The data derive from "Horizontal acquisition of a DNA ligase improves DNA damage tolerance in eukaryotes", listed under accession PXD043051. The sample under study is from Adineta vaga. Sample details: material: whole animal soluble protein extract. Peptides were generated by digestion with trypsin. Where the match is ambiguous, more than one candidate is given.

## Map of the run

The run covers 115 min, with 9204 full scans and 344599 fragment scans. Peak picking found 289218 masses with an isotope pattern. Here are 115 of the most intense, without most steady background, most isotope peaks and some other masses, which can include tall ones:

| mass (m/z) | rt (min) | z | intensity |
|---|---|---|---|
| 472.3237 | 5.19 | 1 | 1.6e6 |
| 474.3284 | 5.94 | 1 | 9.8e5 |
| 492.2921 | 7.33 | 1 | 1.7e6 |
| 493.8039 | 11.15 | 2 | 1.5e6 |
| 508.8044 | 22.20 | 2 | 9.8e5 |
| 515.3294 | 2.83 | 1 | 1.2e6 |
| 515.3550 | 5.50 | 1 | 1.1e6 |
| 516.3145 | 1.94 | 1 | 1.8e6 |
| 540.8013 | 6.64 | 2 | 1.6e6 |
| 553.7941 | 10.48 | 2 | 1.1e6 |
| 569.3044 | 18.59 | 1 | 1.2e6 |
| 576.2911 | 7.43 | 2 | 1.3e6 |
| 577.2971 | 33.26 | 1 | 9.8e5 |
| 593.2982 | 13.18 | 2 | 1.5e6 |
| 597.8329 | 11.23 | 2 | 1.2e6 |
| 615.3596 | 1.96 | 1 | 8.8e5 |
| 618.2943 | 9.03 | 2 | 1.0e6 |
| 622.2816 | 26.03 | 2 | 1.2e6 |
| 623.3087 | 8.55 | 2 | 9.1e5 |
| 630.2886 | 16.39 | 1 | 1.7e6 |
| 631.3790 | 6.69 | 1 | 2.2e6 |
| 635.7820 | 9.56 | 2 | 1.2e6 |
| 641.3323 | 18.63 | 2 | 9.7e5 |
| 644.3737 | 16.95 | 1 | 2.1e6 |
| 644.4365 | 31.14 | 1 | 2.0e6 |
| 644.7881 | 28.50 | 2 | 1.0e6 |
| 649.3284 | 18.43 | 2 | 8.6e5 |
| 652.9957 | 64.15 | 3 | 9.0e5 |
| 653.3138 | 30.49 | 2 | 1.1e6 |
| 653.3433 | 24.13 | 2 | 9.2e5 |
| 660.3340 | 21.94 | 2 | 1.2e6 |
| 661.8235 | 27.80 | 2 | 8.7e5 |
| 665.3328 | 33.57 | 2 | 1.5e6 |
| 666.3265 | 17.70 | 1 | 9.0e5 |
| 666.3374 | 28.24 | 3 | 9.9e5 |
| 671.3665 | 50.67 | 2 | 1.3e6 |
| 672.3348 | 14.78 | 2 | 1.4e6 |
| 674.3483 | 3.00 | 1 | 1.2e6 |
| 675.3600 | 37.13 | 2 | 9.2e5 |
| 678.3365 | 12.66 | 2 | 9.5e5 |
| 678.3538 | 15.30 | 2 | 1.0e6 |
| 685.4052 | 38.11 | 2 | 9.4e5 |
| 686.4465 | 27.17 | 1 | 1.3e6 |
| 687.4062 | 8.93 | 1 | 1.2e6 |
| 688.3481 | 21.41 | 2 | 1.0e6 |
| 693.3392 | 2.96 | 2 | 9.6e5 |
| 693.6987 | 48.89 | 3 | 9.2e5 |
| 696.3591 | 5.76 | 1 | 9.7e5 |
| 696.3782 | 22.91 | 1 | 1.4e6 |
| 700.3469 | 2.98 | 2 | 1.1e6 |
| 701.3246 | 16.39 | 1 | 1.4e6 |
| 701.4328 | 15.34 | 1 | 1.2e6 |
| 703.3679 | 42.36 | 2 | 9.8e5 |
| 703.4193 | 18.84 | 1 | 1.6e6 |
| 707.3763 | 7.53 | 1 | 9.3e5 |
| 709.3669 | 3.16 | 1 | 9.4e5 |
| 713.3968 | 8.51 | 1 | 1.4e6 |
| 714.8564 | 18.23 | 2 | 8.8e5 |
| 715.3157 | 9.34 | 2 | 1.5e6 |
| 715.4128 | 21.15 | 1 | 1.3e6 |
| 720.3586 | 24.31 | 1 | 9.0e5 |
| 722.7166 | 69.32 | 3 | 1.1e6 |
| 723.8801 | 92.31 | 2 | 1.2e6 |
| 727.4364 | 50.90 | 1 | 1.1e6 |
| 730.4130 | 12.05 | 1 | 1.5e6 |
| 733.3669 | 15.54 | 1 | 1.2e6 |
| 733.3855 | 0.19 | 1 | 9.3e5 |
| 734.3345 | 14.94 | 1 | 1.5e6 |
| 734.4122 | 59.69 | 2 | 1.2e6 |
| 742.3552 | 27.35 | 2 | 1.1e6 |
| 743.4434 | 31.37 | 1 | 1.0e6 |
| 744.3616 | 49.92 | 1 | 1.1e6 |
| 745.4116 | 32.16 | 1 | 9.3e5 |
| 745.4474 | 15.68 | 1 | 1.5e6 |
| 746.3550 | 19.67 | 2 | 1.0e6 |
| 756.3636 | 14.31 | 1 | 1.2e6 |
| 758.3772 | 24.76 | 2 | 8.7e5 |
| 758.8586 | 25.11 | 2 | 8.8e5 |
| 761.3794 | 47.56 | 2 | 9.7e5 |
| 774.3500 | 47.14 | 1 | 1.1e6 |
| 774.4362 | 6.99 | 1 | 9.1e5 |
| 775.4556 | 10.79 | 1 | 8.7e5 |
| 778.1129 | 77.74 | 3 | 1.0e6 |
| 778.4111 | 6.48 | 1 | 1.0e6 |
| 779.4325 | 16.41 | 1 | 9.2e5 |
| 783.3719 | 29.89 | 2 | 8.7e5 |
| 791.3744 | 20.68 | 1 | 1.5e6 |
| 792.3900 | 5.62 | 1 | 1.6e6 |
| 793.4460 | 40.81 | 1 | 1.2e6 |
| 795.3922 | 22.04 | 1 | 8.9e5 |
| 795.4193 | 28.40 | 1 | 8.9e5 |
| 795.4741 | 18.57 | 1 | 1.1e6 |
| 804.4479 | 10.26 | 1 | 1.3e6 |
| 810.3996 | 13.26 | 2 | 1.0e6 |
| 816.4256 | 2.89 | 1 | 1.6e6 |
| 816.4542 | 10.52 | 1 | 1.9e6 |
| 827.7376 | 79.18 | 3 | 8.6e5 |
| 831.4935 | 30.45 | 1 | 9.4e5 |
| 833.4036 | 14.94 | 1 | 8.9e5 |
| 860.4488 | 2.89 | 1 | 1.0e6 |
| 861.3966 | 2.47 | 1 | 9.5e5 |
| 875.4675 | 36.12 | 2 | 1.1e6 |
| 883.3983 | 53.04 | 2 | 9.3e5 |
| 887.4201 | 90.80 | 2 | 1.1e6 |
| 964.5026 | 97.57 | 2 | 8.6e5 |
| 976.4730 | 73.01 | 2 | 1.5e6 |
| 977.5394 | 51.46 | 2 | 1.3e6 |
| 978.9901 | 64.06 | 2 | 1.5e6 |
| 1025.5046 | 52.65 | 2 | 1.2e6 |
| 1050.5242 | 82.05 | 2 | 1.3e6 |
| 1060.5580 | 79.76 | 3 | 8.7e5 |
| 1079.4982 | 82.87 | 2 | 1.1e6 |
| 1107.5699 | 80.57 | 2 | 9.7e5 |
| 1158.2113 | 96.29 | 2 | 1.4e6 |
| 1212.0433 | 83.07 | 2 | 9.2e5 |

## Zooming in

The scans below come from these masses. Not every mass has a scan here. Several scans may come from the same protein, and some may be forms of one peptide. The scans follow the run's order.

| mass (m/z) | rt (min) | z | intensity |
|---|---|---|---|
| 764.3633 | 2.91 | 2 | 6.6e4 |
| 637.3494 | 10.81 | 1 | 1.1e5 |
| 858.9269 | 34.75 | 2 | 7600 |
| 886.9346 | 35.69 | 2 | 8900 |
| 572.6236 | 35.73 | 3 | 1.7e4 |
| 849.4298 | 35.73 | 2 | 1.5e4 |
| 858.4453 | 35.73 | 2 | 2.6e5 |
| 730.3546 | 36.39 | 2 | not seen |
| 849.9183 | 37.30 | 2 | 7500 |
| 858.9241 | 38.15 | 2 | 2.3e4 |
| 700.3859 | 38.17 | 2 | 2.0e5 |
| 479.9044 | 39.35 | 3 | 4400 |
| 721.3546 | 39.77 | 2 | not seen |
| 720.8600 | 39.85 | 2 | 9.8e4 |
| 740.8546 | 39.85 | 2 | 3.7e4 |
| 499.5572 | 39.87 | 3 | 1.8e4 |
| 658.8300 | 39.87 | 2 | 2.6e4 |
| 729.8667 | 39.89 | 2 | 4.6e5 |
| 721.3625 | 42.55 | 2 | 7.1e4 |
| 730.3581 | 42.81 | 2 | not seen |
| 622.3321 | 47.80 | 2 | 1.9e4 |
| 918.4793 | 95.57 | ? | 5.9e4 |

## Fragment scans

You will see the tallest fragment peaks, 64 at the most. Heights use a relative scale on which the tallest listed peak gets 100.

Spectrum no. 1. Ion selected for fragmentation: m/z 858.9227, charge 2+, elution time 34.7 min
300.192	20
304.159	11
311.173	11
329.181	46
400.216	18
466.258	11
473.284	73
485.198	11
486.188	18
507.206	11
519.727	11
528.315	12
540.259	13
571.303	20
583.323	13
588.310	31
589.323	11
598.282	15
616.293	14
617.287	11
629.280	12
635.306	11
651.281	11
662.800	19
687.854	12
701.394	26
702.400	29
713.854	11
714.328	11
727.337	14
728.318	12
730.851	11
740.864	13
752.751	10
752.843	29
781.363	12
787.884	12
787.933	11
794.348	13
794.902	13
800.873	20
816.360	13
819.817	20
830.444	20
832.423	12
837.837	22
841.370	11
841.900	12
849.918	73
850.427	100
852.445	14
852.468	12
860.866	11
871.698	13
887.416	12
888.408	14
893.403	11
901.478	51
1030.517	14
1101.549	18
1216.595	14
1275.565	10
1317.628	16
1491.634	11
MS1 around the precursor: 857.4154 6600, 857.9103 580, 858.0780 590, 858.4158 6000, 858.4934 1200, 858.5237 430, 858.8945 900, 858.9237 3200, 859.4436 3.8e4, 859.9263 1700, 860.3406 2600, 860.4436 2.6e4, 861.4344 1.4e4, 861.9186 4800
Peptide matches: {"EKAATDAEAELN(+0.98)GLQR": "98%"}
Fragment matches: 311.173 b3-H2O, 329.181 b3, 400.216 b4, 473.284 y4, 588.310 y5, 598.282 b6-H2O, 616.293 b6, 701.394 y6, 816.360 b8, 830.444 y7, 849.918 prec-H2O 2+, 850.427 prec-H2O 2+ isotope, 887.416 b9, 901.478 y8, 1030.517 y9, 1101.549 y10, 1216.595 y11, 1317.628 y12

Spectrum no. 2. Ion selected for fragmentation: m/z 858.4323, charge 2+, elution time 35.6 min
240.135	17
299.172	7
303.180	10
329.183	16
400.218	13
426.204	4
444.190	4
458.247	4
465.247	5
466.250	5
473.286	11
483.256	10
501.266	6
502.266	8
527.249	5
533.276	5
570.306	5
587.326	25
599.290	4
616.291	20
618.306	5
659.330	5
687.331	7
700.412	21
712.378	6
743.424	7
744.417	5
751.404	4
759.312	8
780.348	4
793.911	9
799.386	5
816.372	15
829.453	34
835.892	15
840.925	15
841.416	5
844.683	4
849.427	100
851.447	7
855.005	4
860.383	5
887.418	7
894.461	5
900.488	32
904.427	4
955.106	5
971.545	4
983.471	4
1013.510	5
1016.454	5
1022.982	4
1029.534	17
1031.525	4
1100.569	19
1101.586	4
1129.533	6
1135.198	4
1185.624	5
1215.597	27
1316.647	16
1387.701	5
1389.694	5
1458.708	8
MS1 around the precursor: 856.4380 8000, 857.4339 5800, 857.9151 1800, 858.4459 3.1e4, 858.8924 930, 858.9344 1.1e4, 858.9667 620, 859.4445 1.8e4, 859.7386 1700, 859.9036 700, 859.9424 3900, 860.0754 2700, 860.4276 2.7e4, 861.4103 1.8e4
Against scan 1, the neutral mass is about 0.98 Da lighter. The peaks in common include scan 1's b3, b4, b6, b8, b9 and y4. Moved by the same mass: scan 1's y5 to 587.326, y6 to 700.412, y7 to 829.453, y8 to 900.488, y9 to 1029.534.
Peptide matches: {"EKAATDAEAELNGLQR": "99%"}
Fragment matches: 240.135 b2-H2O, 299.172 internal GLQ, 303.180 y2, 329.183 b3, 400.218 b4, 473.286 y4, 483.256 b5-H2O, 501.266 b5, 570.306 y5-NH3, 587.326 y5, 599.290 y11-H2O 2+, 616.291 b6, 687.331 b7, 700.412 y6, 793.911 y15 2+, 816.372 b8, 829.453 y7, 849.427 prec-H2O 2+, 887.418 b9, 900.488 y8, 1016.454 b10, 1029.534 y9, 1100.569 y10, 1129.533 b11, 1215.597 y11, 1316.647 y12, 1387.701 y13, 1458.708 y14

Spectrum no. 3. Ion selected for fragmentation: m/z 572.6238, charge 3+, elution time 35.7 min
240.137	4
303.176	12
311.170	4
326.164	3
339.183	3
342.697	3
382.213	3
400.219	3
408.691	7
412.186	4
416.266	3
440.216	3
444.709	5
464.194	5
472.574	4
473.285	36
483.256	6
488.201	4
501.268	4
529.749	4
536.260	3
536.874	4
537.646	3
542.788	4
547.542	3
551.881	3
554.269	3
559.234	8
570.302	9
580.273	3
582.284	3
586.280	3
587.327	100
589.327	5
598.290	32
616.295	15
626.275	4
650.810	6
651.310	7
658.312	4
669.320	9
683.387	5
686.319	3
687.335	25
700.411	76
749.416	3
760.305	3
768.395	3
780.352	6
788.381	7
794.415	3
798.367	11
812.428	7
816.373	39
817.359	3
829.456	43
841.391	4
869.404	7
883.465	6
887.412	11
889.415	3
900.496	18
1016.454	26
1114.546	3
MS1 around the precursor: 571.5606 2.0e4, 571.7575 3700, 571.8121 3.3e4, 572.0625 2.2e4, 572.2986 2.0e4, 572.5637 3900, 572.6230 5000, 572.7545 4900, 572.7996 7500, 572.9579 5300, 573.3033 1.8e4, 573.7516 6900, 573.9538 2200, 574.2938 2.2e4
Same neutral mass as scan 2, in a different charge state and at about the same time. The peaks in common include scan 2's b9, b10, y2, y4, y5, y6, y7 and y8.
Peptide matches: {"EKAATDAEAELNGLQR": "99%"}
Fragment matches: 240.137 b2-H2O, 303.176 y2, 311.170 b3-H2O, 382.213 b4-H2O, 400.219 b4, 408.691 b8 2+, 416.266 y3, 473.285 y4, 483.256 b5-H2O, 501.268 b5, 570.302 y5-NH3, 587.327 y5, 598.290 b6-H2O, 616.295 b6, 650.810 b13 2+, 651.310 b13 2+ isotope, 669.320 b7-H2O, 683.387 y6-NH3, 687.335 b7, 700.411 y6, 788.381 a8, 798.367 b8-H2O, 812.428 y7-NH3, 816.373 b8, 829.456 y7, 869.404 b9-H2O, 883.465 y8-NH3, 887.412 b9, 900.496 y8, 1016.454 b10

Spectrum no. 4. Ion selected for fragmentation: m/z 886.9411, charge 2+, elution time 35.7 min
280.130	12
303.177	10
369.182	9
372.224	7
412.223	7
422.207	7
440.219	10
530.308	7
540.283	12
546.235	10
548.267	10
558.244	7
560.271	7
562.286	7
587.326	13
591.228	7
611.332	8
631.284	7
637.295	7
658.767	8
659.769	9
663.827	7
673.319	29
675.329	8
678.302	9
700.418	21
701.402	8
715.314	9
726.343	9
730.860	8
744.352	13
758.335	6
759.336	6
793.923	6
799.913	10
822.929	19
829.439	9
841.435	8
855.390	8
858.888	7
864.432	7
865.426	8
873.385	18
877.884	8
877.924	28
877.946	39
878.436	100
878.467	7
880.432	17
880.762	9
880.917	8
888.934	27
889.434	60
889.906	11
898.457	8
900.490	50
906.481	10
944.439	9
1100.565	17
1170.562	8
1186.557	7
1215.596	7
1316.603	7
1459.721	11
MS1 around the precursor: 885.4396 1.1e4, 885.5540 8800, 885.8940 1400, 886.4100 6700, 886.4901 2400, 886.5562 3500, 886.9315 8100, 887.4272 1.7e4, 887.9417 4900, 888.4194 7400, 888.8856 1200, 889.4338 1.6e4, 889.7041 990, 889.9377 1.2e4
Compared with scan 2, the neutral mass is about 57.02 Da heavier. Recurring here: that scan's y2, y5, y6, y8, y10 and y11. Shifted by that mass: that scan's b6 to 673.319, b7 to 744.352, b8 to 873.385, b9 to 944.439, b11 to 1186.557.
Peptide matches: {"EK(+57.02)AATDAEAELNGLQR": "70%", "E(+57.02)KAATDAEAELNGLQR": "10%", "(+57.02)-EKAATDAEAELNGLQR": "5%"}
The fragments leave the site open.
Fragment matches (first sequence): 303.177 y2, 369.182 b3-NH3, 440.219 b4-NH3, 540.283 b5-H2O, 587.326 y5, 673.319 b6, 700.418 y6, 726.343 b7-H2O, 744.352 b7, 855.390 b8-H2O, 873.385 b8, 877.946 prec-H2O 2+, 878.436 prec-NH3 2+, 900.490 y8, 944.439 b9, 1100.565 y10, 1186.557 b11, 1215.596 y11

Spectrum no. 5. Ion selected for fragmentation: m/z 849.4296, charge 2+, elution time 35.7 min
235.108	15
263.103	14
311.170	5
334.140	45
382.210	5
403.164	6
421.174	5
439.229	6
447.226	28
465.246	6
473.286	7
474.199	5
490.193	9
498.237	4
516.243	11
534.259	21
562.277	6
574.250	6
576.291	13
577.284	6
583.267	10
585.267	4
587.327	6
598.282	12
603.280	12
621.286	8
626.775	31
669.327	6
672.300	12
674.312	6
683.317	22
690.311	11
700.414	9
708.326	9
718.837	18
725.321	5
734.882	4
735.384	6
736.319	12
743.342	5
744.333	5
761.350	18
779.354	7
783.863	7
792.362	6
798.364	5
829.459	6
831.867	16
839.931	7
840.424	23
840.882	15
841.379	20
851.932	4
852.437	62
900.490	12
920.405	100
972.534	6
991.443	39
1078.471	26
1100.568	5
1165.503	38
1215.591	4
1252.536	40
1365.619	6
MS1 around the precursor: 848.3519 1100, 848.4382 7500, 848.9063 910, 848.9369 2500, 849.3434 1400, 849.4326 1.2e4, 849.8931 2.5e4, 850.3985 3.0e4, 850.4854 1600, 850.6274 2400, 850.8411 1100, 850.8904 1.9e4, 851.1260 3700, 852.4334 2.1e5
Peptide matches: unassigned

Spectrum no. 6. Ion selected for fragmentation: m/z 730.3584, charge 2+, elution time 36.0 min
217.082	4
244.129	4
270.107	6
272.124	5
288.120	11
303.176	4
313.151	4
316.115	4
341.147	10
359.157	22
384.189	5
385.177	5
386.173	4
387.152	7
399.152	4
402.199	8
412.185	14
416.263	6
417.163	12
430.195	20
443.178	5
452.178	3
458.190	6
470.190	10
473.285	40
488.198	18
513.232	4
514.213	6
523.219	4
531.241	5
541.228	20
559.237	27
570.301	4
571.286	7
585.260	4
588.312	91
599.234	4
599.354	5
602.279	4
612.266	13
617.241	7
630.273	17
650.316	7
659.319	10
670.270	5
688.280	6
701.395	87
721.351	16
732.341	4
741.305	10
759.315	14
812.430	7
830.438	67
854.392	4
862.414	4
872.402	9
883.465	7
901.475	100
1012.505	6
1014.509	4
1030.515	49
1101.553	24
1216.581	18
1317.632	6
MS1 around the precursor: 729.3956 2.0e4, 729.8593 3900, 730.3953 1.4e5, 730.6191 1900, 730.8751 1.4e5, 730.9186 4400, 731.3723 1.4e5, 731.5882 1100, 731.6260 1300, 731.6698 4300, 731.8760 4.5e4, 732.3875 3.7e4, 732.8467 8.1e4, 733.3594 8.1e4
Compared with scan 1, this peptide measures about 257.13 Da lighter. Shared peaks include scan 1's y5, y6, y7, y8, y9, y10, y11 and y12. Moved by the same mass: scan 1's b6 to 359.157 (b4 here), b8 to 559.237 (b6 here), b9 to 630.273 (b7 here).
Peptide matches: {"AATDAEAELN(+0.98)GLQR": "99%"}
Fragment matches: 217.082 internal TD, 244.129 b3, 270.107 internal ATD-H2O, 272.124 internal AEA, 288.120 internal ATD, 303.176 y2, 316.115 internal DAE, 341.147 b4-H2O, 359.157 b4, 387.152 internal DAEA, 402.199 a5, 412.185 b5-H2O, 416.263 y3, 417.163 internal TDAE, 430.195 b5, 473.285 y4, 531.241 a6, 541.228 b6-H2O, 559.237 b6, 571.286 y5-NH3, 588.312 y5, 602.279 a7, 612.266 b7-H2O, 630.273 b7, 650.316 y12-H2O 2+, 659.319 y12 2+, 701.395 y6, 721.351 prec-H2O 2+, 741.305 b8-H2O, 759.315 b8, 812.430 y7-H2O, 830.438 y7, 854.392 b9-H2O, 872.402 b9, 883.465 y8-H2O, 901.475 y8, 1012.505 y9-H2O, 1030.515 y9, 1101.553 y10, 1216.581 y11, 1317.632 y12

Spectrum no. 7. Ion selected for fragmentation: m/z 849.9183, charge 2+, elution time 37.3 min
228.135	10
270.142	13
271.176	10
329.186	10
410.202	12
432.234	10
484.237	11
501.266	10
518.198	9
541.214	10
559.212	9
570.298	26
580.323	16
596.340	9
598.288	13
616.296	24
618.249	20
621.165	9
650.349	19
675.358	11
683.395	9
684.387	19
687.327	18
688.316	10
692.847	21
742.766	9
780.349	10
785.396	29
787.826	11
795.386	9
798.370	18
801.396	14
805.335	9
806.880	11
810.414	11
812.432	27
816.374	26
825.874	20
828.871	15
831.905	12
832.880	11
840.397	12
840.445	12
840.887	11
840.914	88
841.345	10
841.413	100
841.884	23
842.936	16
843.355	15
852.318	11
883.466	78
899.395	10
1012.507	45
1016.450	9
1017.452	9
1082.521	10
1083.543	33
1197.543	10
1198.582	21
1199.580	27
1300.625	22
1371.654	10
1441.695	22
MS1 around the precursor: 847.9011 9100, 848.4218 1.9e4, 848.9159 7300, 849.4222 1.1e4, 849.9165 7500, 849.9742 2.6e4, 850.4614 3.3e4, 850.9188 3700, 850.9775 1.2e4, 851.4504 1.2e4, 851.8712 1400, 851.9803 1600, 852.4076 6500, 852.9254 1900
Peptide matches: {"EKAATDAEAELN(-17.03)GLQR": "40%", "EKAATDAEAELNGLQ(-17.03)R": "30%"}
The fragments leave the site open.
Fragment matches (first sequence): 271.176 internal KAA, 329.186 b3, 484.237 b5-NH3, 501.266 b5, 570.298 y5, 598.288 b6-H2O, 616.296 b6, 683.395 y6, 687.327 b7, 785.396 y15 2+, 795.386 y7-NH3, 798.370 b8-H2O, 812.432 y7, 816.374 b8, 840.914 prec-H2O 2+, 841.413 prec-NH3 2+, 883.466 y8, 1012.507 y9, 1016.450 b10, 1017.452 b10 isotope, 1083.543 y10, 1198.582 y11, 1199.580 y11 isotope, 1441.695 y14

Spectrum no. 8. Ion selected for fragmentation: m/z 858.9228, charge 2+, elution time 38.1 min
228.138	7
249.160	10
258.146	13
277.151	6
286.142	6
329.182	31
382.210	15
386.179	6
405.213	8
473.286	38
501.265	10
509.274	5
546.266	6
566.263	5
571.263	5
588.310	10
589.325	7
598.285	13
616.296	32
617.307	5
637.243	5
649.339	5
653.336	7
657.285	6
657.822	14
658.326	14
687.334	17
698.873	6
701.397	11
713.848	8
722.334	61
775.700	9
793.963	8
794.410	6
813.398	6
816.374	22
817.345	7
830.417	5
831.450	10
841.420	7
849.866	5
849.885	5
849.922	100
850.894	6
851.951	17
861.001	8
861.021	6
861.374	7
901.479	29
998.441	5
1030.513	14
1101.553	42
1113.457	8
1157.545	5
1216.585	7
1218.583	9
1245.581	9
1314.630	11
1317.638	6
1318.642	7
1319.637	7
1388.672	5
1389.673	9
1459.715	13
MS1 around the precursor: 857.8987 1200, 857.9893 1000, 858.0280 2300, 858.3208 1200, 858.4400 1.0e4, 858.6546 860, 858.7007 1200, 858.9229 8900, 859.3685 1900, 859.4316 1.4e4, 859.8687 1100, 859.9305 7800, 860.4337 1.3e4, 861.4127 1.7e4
The same precursor as scan 1, but 3 min later. Shared peaks include that scan's y4, y5, y6, y8, y9, y10, y11 and y12.
Peptide matches: {"EKAATDAEAELN(+0.98)GLQR": "99%"}
Fragment matches: 258.146 b2, 286.142 internal LN(+0.98)G, 329.182 b3, 382.210 b4-H2O, 473.286 y4, 501.265 b5, 588.310 y5, 598.285 b6-H2O, 616.296 b6, 687.334 b7, 701.397 y6, 794.410 y15 2+, 813.398 y7-NH3, 816.374 b8, 849.922 prec-H2O 2+, 901.479 y8, 998.441 b10-H2O, 1030.513 y9, 1101.553 y10, 1216.585 y11, 1317.638 y12, 1318.642 y12 isotope, 1319.637 y12 2nd isotope, 1388.672 y13, 1459.715 y14

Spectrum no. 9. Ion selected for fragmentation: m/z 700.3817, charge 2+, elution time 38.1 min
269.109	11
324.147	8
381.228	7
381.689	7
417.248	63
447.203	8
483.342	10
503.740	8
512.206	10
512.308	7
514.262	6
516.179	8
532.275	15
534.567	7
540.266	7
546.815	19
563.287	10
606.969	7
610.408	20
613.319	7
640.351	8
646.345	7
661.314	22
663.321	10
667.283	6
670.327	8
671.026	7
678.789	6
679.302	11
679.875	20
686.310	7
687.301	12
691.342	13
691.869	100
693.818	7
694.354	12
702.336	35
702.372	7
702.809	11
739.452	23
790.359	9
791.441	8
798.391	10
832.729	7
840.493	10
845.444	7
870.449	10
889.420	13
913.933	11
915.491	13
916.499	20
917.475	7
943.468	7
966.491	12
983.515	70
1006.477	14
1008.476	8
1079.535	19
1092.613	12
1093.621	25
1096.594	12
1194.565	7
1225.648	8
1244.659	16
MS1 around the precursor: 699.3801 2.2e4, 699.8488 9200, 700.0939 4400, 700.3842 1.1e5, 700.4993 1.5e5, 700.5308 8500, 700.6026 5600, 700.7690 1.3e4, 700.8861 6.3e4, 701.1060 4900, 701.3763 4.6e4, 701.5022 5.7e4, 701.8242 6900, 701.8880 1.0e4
Peptide matches: {"RLQLVEEDLER": "50%", "RIQLVEEDLER": "50%"}
Mass alone cannot separate the I and L versions.
Fragment matches (first sequence): 381.228 b3-NH3, 417.248 y3, 514.262 y4-H2O, 532.275 y4, 610.408 b5, 613.319 b10 2+, 661.314 y5, 691.869 prec-NH3 2+, 739.452 b6, 790.359 y6, 889.420 y7, 966.491 b8-NH3, 983.515 b8, 1096.594 b9, 1225.648 b10

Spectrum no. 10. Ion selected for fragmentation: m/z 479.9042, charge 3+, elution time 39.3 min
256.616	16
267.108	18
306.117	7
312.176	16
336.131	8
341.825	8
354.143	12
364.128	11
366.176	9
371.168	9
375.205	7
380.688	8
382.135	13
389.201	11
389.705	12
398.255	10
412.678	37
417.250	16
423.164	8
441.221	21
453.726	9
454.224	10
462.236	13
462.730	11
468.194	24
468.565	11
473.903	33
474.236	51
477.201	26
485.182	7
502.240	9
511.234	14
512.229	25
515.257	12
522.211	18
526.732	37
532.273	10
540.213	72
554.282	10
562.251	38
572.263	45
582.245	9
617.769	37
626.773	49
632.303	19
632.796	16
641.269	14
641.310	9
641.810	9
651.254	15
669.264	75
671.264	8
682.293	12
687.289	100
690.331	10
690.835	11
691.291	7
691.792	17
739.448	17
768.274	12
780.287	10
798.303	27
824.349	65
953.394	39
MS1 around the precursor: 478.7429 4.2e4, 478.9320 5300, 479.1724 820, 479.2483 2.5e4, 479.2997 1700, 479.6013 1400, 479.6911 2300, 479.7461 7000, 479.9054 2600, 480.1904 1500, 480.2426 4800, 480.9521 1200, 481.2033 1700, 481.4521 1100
Peptide matches: unknown

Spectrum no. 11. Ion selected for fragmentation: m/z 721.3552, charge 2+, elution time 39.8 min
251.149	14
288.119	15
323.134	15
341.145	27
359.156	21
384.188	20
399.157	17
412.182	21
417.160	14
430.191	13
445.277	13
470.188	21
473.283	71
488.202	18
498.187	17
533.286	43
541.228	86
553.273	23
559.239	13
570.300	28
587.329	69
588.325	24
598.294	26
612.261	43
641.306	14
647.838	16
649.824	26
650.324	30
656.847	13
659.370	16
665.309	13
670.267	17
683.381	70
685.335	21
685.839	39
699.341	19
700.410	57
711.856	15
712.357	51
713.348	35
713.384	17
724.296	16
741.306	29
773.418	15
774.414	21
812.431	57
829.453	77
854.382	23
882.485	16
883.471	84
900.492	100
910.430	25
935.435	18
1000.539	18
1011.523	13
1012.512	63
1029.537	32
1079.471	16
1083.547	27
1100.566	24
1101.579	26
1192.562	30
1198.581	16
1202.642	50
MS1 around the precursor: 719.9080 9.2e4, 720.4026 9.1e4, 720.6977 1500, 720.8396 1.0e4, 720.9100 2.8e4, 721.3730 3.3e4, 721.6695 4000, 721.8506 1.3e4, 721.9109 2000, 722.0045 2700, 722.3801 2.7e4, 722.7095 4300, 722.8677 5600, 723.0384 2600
Peptide matches: none found

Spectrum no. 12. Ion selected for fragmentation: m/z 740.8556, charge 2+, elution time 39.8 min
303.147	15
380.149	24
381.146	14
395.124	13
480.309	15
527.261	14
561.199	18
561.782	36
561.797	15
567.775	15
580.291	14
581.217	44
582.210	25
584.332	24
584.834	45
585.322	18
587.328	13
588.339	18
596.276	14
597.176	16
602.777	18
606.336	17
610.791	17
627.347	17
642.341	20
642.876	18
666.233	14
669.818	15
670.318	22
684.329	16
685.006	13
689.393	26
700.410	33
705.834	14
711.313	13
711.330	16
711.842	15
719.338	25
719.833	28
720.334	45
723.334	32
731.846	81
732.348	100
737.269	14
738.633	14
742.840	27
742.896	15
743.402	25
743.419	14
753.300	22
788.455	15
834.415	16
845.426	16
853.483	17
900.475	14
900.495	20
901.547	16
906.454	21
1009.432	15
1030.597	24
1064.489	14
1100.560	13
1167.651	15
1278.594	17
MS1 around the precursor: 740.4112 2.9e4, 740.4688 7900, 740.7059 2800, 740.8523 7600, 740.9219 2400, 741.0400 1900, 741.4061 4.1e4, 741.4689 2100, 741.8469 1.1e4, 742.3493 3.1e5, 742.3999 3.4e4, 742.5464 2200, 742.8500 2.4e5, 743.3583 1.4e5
Peptide matches: {"AATDAEAELNGLQR and a sodium ion in place of a proton (+21.982 Da), position not fixed by the fragments": "40%"}
Fragment matches: 581.217 b6, 587.328 y5, 669.818 y12 2+, 670.318 y12 2+ isotope, 700.410 y6, 731.846 prec-H2O 2+, 732.348 prec-NH3 2+, 900.495 y8, 1100.560 y10

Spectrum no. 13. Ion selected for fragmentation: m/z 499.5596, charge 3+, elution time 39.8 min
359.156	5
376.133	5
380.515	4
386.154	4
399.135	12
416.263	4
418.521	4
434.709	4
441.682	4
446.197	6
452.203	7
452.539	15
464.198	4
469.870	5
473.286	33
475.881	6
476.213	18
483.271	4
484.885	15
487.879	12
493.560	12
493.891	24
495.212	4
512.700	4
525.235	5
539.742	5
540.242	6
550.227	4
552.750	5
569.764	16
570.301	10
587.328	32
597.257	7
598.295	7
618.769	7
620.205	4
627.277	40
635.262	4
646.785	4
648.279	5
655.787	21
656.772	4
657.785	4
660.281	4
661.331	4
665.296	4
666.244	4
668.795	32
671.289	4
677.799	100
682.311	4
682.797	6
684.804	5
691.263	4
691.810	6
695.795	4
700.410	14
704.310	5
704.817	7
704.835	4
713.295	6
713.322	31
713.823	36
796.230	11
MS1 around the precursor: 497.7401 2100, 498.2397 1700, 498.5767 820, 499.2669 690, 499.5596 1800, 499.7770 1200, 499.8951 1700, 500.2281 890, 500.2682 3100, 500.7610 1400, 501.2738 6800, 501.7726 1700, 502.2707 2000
Relative to scan 6, this peptide measures about 36.95 Da heavier. The peaks in common include that scan's b4, y3 and y4. Shifted by that mass, divided by the ion's charge: scan 6's y12 2+ to 677.799.
Peptide matches: {"AATDAEAELNGLQR with a calcium ion in place of two protons (+37.947 Da); the site is not settled": "90%"}
Fragment matches: 359.156 b4, 416.263 y3, 418.521 y11 3+, 452.203 y12 3+, 473.286 y4, 475.881 y13 3+, 493.560 prec-H2O 3+, 493.891 prec-NH3 3+, 525.235 y9-H2O 2+, 569.764 y10 2+, 570.301 y5-NH3, 587.328 y5, 618.769 y11-NH3 2+, 627.277 y11 2+, 668.795 y12-H2O 2+, 677.799 y12 2+, 700.410 y6, 704.310 y13-H2O 2+, 704.817 y13-NH3 2+, 713.322 y13 2+, 713.823 y13 2+ isotope

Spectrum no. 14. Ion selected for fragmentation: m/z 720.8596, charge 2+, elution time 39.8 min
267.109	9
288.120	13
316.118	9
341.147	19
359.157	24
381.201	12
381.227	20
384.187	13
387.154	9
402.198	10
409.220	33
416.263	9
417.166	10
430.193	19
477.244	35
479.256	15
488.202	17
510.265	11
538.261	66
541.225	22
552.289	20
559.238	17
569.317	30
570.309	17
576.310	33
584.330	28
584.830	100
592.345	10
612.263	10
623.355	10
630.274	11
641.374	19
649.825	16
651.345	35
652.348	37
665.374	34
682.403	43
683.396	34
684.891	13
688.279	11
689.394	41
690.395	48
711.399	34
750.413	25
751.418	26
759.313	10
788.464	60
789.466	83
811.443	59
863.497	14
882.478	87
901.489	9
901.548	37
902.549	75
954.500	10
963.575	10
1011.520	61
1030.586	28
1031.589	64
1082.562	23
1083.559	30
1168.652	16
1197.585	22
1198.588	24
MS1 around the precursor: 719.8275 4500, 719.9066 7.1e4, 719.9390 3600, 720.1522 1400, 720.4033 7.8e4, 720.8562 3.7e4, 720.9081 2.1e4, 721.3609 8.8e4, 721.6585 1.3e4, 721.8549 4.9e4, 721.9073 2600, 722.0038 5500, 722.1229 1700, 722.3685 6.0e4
Peptide matches: no confident match

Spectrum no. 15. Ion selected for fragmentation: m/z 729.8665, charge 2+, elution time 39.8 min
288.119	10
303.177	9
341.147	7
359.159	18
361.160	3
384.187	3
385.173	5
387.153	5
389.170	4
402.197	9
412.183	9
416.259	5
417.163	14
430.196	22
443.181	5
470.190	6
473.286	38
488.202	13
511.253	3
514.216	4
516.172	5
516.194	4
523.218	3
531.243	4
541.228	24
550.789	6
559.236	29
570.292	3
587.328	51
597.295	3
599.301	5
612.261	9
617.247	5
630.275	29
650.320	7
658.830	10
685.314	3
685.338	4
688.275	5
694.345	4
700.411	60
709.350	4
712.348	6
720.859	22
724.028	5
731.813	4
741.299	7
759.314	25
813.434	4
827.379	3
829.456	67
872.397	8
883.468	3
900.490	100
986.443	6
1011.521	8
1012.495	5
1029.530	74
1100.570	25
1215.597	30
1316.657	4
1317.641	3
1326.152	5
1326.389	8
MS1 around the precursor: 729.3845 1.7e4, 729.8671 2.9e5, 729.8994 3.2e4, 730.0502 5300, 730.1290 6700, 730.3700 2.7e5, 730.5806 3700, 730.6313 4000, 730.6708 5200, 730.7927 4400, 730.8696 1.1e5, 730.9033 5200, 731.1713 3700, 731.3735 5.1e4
Relative to scan 6, the neutral mass is about 0.98 Da lighter. Recurring here: that scan's b5, b6, b7, b8, b9, y2, y3 and y4. Shifted by that mass: that scan's y5 to 587.328, y6 to 700.411, y7 to 829.456, y8 to 900.490, y9 to 1029.530.
Peptide matches: {"AATDAEAELNGLQR": "99%"}
Fragment matches: 288.119 internal ATD, 303.177 y2, 341.147 b4-H2O, 359.159 b4, 387.153 internal DAEA, 402.197 a5, 412.183 b5-H2O, 416.259 y3, 417.163 internal TDAE, 430.196 b5, 473.286 y4, 531.243 a6, 541.228 b6-H2O, 550.789 y10 2+, 559.236 b6, 570.292 y5-NH3, 587.328 y5, 599.301 y11-H2O 2+, 612.261 b7-H2O, 630.275 b7, 650.320 y12-NH3 2+, 658.830 y12 2+, 685.338 y13-H2O 2+, 694.345 y13 2+, 700.411 y6, 720.859 prec-H2O 2+, 741.299 b8-H2O, 759.314 b8, 829.456 y7, 872.397 b9, 883.468 y8-NH3, 900.490 y8, 986.443 b10, 1011.521 y9-H2O, 1012.495 y9-NH3, 1029.530 y9, 1100.570 y10, 1215.597 y11, 1316.657 y12

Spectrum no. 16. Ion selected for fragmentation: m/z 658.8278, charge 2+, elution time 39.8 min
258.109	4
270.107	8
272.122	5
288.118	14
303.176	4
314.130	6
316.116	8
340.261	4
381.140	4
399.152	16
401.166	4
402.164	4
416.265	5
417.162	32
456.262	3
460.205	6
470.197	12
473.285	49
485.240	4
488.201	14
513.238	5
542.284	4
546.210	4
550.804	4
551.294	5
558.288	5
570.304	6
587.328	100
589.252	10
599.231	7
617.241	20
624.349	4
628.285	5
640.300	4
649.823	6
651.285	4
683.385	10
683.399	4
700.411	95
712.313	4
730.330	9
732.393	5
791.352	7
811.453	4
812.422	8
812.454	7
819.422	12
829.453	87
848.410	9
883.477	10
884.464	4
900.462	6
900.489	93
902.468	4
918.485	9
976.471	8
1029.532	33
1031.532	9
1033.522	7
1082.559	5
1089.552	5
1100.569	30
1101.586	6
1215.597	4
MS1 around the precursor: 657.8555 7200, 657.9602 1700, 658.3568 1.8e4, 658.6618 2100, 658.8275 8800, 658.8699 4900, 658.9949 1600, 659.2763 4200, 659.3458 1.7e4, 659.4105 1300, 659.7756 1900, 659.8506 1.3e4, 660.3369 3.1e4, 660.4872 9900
Compared with scan 15, this peptide measures about 142.08 Da lighter. The two peak together, so the shorter may have broken off the longer in the ion source. The peaks in common include that scan's y4, y5, y6, y7, y8, y9, y10 and y11. Moved by the same mass: scan 15's b5 to 288.118 (b3 here), b6 to 417.162 (b4 here), b7 to 488.201 (b5 here), b8 to 617.241 (b6 here), b9 to 730.330 (b7 here).
Peptide matches: {"TDAEAELNGLQR": "99%"}
Fragment matches: 270.107 b3-H2O, 272.122 internal AEA, 288.118 b3, 303.176 y2, 316.116 internal DAE, 399.152 b4-H2O, 401.166 internal AEAE, 416.265 y3, 417.162 b4, 456.262 y4-NH3, 460.205 a5, 473.285 y4, 488.201 b5, 570.304 y5-NH3, 587.328 y5, 599.231 b6-H2O, 617.241 b6, 649.823 prec-H2O 2+, 683.385 y6-NH3, 700.411 y6, 712.313 b7-H2O, 730.330 b7, 812.422 y7-NH3, 829.453 y7, 900.489 y8, 1029.532 y9, 1082.559 y10-H2O, 1100.569 y10, 1215.597 y11

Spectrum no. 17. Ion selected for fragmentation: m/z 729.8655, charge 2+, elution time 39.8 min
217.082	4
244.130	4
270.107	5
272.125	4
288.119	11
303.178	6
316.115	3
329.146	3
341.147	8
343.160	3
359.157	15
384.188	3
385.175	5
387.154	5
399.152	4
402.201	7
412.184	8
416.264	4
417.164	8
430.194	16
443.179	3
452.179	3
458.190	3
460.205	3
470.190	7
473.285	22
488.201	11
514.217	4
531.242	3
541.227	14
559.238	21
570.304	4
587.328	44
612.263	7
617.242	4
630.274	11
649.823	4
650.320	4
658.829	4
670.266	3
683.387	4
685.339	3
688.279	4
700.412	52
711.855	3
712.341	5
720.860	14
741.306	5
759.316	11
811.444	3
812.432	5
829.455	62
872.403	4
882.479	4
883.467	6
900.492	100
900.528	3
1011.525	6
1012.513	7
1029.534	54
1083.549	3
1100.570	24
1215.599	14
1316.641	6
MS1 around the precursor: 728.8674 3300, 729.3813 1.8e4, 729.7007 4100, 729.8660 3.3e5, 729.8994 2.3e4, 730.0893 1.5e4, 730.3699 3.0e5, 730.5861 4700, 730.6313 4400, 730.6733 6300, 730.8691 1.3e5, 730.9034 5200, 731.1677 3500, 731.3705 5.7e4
The same precursor as scan 15 and at about the same time. Recurring here: that scan's y6, y7, y8, y9, y10, y11, y12 and y12 2+.
Peptide matches: {"AATDAEAELNGLQR": "99%"}
Fragment matches: 217.082 internal TD, 244.130 b3, 270.107 internal ATD-H2O, 272.125 internal AEA, 288.119 internal ATD, 303.178 y2, 316.115 internal DAE, 341.147 b4-H2O, 359.157 b4, 387.154 internal DAEA, 402.201 a5, 412.184 b5-H2O, 416.264 y3, 417.164 internal TDAE, 430.194 b5, 473.285 y4, 531.242 a6, 541.227 b6-H2O, 559.238 b6, 570.304 y5-NH3, 587.328 y5, 612.263 b7-H2O, 630.274 b7, 649.823 y12-H2O 2+, 650.320 y12-NH3 2+, 658.829 y12 2+, 683.387 y6-NH3, 685.339 y13-H2O 2+, 700.412 y6, 720.860 prec-H2O 2+, 741.306 b8-H2O, 759.316 b8, 811.444 y7-H2O, 812.432 y7-NH3, 829.455 y7, 872.403 b9, 882.479 y8-H2O, 883.467 y8-NH3, 900.492 y8, 1011.525 y9-H2O, 1012.513 y9-NH3, 1029.534 y9, 1083.549 y10-NH3, 1100.570 y10, 1215.599 y11, 1316.641 y12

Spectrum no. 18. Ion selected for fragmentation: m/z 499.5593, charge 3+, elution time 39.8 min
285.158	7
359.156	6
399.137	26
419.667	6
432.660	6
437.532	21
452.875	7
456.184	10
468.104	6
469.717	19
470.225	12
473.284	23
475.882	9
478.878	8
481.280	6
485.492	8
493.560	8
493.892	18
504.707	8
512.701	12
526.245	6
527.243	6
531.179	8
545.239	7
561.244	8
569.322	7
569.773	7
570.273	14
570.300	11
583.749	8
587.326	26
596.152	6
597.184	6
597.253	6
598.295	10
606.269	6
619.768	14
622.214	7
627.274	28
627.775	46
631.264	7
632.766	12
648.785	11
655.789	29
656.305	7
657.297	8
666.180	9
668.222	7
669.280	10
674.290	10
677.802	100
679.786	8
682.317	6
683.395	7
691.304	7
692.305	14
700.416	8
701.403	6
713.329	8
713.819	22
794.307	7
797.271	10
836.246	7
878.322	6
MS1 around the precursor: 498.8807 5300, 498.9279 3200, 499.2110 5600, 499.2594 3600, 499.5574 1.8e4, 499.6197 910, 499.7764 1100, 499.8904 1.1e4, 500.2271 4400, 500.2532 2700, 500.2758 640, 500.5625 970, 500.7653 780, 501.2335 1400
Same precursor as scan 13 and at about the same time. Shared peaks include that scan's b4, y4, y5, y6, y11 2+, y12 2+, y13 2+ and y13 3+.
Peptide matches: {"AATDAEAELNGLQR plus a calcium ion in place of two protons (+37.947 Da), site not determined": "90%"}
Fragment matches: 285.158 internal LNG, 359.156 b4, 473.284 y4, 475.882 y13 3+, 493.560 prec-H2O 3+, 493.892 prec-NH3 3+, 561.244 y10-NH3 2+, 570.300 y5-NH3, 587.326 y5, 597.184 b6, 627.274 y11 2+, 668.222 b7, 669.280 y12-NH3 2+, 677.802 y12 2+, 683.395 y6-NH3, 700.416 y6, 713.329 y13 2+, 797.271 b8

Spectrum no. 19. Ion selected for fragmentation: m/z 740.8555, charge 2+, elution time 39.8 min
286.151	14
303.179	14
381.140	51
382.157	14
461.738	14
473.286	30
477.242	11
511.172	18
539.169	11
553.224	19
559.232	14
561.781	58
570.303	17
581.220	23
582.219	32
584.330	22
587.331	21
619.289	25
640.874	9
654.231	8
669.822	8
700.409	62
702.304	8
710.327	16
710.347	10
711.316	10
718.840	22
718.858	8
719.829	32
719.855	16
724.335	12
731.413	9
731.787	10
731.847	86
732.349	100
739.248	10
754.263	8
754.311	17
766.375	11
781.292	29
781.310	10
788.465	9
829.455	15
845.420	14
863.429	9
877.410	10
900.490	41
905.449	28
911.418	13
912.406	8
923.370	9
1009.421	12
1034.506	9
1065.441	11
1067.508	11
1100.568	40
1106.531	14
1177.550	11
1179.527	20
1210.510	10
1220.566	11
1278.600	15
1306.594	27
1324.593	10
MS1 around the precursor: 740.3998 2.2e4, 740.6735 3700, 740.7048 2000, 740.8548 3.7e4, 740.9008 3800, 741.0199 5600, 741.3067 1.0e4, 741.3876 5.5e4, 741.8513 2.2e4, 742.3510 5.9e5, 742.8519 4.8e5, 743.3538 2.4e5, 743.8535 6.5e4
Against scan 15, the neutral mass is about 21.98 Da heavier. Recurring here: that scan's y2, y4, y5, y6, y7, y8 and y10. Shifted by that mass, divided by the ion's charge: scan 15's b4 to 381.140, b6 to 581.220, b8 to 781.292, y12 2+ to 669.822.
Peptide matches: {"AATDAEAELNGLQR with a sodium ion in place of a proton (+21.982 Da) (unlocalised)": "90%"}
Fragment matches: 286.151 y2-NH3, 303.179 y2, 381.140 b4, 473.286 y4, 553.224 a6, 570.303 y5-NH3, 581.220 b6, 587.331 y5, 619.289 y11 2+, 669.822 y12 2+, 700.409 y6, 731.847 prec-H2O 2+, 732.349 prec-NH3 2+, 781.292 b8, 829.455 y7, 900.490 y8, 1065.441 b11, 1100.568 y10, 1220.566 y11-NH3, 1278.600 a13, 1306.594 b13

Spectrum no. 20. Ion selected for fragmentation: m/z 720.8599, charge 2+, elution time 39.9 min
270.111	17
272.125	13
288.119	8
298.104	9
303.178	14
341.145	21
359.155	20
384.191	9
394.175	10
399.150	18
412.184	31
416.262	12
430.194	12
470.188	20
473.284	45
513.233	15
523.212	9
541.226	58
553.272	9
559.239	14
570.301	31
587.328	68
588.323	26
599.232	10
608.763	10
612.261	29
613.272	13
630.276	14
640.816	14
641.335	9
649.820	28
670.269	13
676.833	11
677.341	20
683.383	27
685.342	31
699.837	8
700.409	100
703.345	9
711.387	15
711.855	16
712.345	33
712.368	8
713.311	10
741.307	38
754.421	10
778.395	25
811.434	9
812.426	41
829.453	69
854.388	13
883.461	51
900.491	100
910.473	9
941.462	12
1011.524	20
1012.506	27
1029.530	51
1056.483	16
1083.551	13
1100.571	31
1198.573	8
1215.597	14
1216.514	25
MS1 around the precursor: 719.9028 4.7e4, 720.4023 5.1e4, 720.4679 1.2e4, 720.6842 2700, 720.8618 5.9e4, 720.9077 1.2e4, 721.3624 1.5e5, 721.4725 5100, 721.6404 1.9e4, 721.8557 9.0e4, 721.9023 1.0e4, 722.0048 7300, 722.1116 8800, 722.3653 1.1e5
Against scan 17, this peptide measures about 18.01 Da lighter. Shared peaks include that scan's y4, y5, y6, y7, y8, y9, y10 and y11. Shifted by that mass: scan 17's b4 to 341.145, b5 to 412.184, b6 to 541.226, b7 to 612.261, b8 to 741.307.
Peptide matches: {"AAT(-18.01)DAEAELNGLQR": "90%"}
Fragment matches: 270.111 internal AT(-18.01)D, 272.125 internal AEA, 303.178 y2, 341.145 b4, 384.191 a5, 394.175 b5-H2O, 399.150 internal T(-18.01)DAE, 412.184 b5, 416.262 y3, 473.284 y4, 513.233 a6, 523.212 b6-H2O, 541.226 b6, 570.301 y5-NH3, 587.328 y5, 612.261 b7, 640.816 y12-H2O 2+, 649.820 y12 2+, 676.833 y13-NH3 2+, 683.383 y6-NH3, 685.342 y13 2+, 700.409 y6, 711.855 prec-H2O 2+, 712.345 prec-NH3 2+, 713.311 a8, 741.307 b8, 812.426 y7-NH3, 829.453 y7, 854.388 b9, 883.461 y8-NH3, 900.491 y8, 1011.524 y9-H2O, 1012.506 y9-NH3, 1029.530 y9, 1083.551 y10-NH3, 1100.571 y10, 1198.573 y11-NH3, 1215.597 y11

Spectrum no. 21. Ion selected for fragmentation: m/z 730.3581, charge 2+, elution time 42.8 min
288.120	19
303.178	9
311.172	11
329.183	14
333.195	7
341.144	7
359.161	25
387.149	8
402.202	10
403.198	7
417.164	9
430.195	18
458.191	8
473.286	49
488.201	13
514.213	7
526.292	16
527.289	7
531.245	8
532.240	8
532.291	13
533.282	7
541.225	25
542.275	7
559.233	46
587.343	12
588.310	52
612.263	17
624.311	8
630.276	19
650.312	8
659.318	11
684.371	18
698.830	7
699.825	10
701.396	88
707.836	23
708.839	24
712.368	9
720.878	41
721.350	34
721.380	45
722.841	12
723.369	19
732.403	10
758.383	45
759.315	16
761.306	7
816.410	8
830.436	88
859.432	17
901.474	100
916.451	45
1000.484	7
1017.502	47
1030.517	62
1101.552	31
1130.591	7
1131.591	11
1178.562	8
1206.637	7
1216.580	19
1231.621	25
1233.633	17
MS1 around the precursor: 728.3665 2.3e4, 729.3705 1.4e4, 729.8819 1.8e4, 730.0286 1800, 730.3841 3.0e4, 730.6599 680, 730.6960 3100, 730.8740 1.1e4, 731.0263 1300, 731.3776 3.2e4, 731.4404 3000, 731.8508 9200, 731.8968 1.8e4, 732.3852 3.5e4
Same precursor as scan 6, but 7 min later. Shared peaks include scan 6's y5, y6, y7, y8, y9, y10, y11 and y12 2+.
Peptide matches: {"AATDAEAELN(+0.98)GLQR": "99%"}
Fragment matches: 288.120 internal ATD, 303.178 y2, 341.144 b4-H2O, 359.161 b4, 387.149 internal DAEA, 402.202 a5, 417.164 internal TDAE, 430.195 b5, 473.286 y4, 531.245 a6, 541.225 b6-H2O, 542.275 y10-H2O 2+, 559.233 b6, 588.310 y5, 612.263 b7-H2O, 630.276 b7, 650.312 y12-H2O 2+, 659.318 y12 2+, 684.371 y6-NH3, 701.396 y6, 721.350 prec-H2O 2+, 759.315 b8, 830.436 y7, 901.474 y8, 1030.517 y9, 1101.552 y10, 1216.580 y11

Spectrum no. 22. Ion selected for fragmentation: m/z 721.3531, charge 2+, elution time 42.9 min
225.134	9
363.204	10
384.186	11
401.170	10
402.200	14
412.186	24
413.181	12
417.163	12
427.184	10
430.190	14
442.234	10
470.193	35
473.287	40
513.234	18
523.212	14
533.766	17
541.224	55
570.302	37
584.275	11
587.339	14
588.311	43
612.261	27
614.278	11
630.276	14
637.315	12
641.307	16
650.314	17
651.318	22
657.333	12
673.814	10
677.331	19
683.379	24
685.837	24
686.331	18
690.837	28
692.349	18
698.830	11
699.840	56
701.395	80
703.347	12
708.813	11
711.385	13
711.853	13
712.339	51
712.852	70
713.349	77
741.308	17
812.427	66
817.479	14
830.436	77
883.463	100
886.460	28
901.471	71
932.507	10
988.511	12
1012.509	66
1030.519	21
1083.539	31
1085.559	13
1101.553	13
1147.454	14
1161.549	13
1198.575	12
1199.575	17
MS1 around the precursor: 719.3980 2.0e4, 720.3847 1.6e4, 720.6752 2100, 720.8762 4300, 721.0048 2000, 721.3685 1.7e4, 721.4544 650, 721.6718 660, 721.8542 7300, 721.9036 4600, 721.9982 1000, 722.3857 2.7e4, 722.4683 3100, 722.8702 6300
Against scan 17, the neutral mass is about 17.02 Da lighter. Recurring here: scan 17's b5, b7 and y4. Moved by the same mass: scan 17's y5 to 570.302, y6 to 683.379, y7 to 812.427, y8 to 883.463, y9 to 1012.509.
Peptide matches: {"AATDAEAELN(-17.03)GLQR": "70%"}
Fragment matches: 401.170 internal AEAE, 402.200 a5, 412.186 b5-H2O, 417.163 internal TDAE, 430.190 b5, 442.234 y8 2+, 473.287 y4, 533.766 y10-NH3 2+, 541.224 b6-H2O, 570.302 y5, 612.261 b7-H2O, 630.276 b7, 641.307 y12-H2O 2+, 650.314 y12 2+, 677.331 y13-NH3 2+, 683.379 y6, 685.837 y13 2+, 712.339 prec-H2O 2+, 741.308 b8-H2O, 812.427 y7, 883.463 y8, 1012.509 y9, 1083.539 y10, 1198.575 y11, 1199.575 y11 isotope

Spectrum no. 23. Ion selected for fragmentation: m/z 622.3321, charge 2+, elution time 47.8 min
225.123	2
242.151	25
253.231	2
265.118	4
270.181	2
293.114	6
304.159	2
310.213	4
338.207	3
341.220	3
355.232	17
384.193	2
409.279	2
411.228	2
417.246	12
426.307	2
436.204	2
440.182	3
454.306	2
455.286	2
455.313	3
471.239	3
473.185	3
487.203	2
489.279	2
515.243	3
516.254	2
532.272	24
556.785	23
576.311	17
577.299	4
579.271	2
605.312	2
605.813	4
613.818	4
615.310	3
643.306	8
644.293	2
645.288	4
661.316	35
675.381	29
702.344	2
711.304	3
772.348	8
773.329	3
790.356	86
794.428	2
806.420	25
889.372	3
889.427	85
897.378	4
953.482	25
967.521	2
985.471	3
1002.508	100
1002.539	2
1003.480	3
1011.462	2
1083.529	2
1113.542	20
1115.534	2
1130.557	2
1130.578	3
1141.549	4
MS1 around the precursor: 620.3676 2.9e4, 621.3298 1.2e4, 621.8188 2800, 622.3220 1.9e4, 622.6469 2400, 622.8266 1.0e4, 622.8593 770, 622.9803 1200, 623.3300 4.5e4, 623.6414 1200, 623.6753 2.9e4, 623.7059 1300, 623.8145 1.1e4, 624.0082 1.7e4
Peptide matches: {"LQLVEEDLER": "50%", "IQLVEEDLER": "50%"}
Mass alone cannot separate the I and L versions.
Fragment matches (first sequence): 225.123 b2-NH3, 242.151 b2, 304.159 y2, 338.207 b3-NH3, 341.220 internal QLV, 355.232 b3, 417.246 y3, 426.307 a4, 436.204 y7-H2O 2+, 454.306 b4, 473.185 internal VEED, 487.203 internal EEDL, 515.243 y4-NH3, 532.272 y4, 556.785 y9-H2O 2+, 613.818 prec-NH3 2+, 643.306 y5-H2O, 644.293 y5-NH3, 661.316 y5, 772.348 y6-H2O, 773.329 y6-NH3, 790.356 y6, 889.427 y7, 985.471 y8-NH3, 1002.508 y8, 1113.542 y9-NH3, 1130.578 y9

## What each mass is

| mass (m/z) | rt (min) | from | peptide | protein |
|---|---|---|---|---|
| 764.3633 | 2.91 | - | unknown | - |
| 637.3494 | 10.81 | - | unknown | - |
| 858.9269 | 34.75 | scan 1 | EKAATDAEAELN(+0.98)GLQR | Tropomyosin (A0A813N2Z0) |
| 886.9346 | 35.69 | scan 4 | EK(+57.02)AATDAEAELNGLQR (site uncertain) | Tropomyosin (A0A813N2Z0) |
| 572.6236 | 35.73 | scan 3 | EKAATDAEAELNGLQR | Tropomyosin (A0A813N2Z0) |
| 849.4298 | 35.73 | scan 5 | unknown | - |
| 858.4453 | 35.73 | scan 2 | EKAATDAEAELNGLQR | Tropomyosin (A0A813N2Z0) |
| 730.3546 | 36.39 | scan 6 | AATDAEAELN(+0.98)GLQR | Tropomyosin (A0A813N2Z0) |
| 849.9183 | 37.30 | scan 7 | EKAATDAEAELN(-17.03)GLQR (only a guess) | Tropomyosin (A0A813N2Z0), if the peptide is right |
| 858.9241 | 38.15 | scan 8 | EKAATDAEAELN(+0.98)GLQR | Tropomyosin (A0A813N2Z0) |
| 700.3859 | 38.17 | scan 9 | RLQLVEEDLER (I or L uncertain) | Tropomyosin (A0A813N2Z0) |
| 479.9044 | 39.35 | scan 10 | unknown | - |
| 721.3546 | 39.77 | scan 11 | unknown | - |
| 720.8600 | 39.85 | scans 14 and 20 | AAT(-18.01)DAEAELNGLQR | Tropomyosin (A0A813N2Z0) |
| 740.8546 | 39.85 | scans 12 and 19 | AATDAEAELNGLQR plus a sodium ion in place of a proton (+21.982 Da), site not determined | Tropomyosin (A0A813N2Z0) |
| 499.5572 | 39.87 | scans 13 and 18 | AATDAEAELNGLQR, carrying a calcium ion in place of two protons (+37.947 Da) at an undetermined site | Tropomyosin (A0A813N2Z0) |
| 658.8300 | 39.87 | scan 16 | TDAEAELNGLQR | Tropomyosin (A0A813N2Z0) |
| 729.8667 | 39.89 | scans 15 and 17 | AATDAEAELNGLQR | Tropomyosin (A0A813N2Z0) |
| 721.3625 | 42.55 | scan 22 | AATDAEAELN(-17.03)GLQR (uncertain) | Tropomyosin (A0A813N2Z0), if the peptide is right |
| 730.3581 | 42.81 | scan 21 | AATDAEAELN(+0.98)GLQR | Tropomyosin (A0A813N2Z0) |
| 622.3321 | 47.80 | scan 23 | LQLVEEDLER (I or L uncertain) | Tropomyosin (A0A813N2Z0) |
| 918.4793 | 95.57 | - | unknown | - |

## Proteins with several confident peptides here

- Scans 1, 2, 3, 4, 6, 8, 9, 13, 15, 16, 17, 18, 19, 20, 21 and 23: 5 peptides of Tropomyosin (EDS130_LOCUS1051, A0A813N2Z0, Adineta ricciae). These scans cover residues 85-111 of its 294 residues. Scans 7, 12 and 22 may belong here too.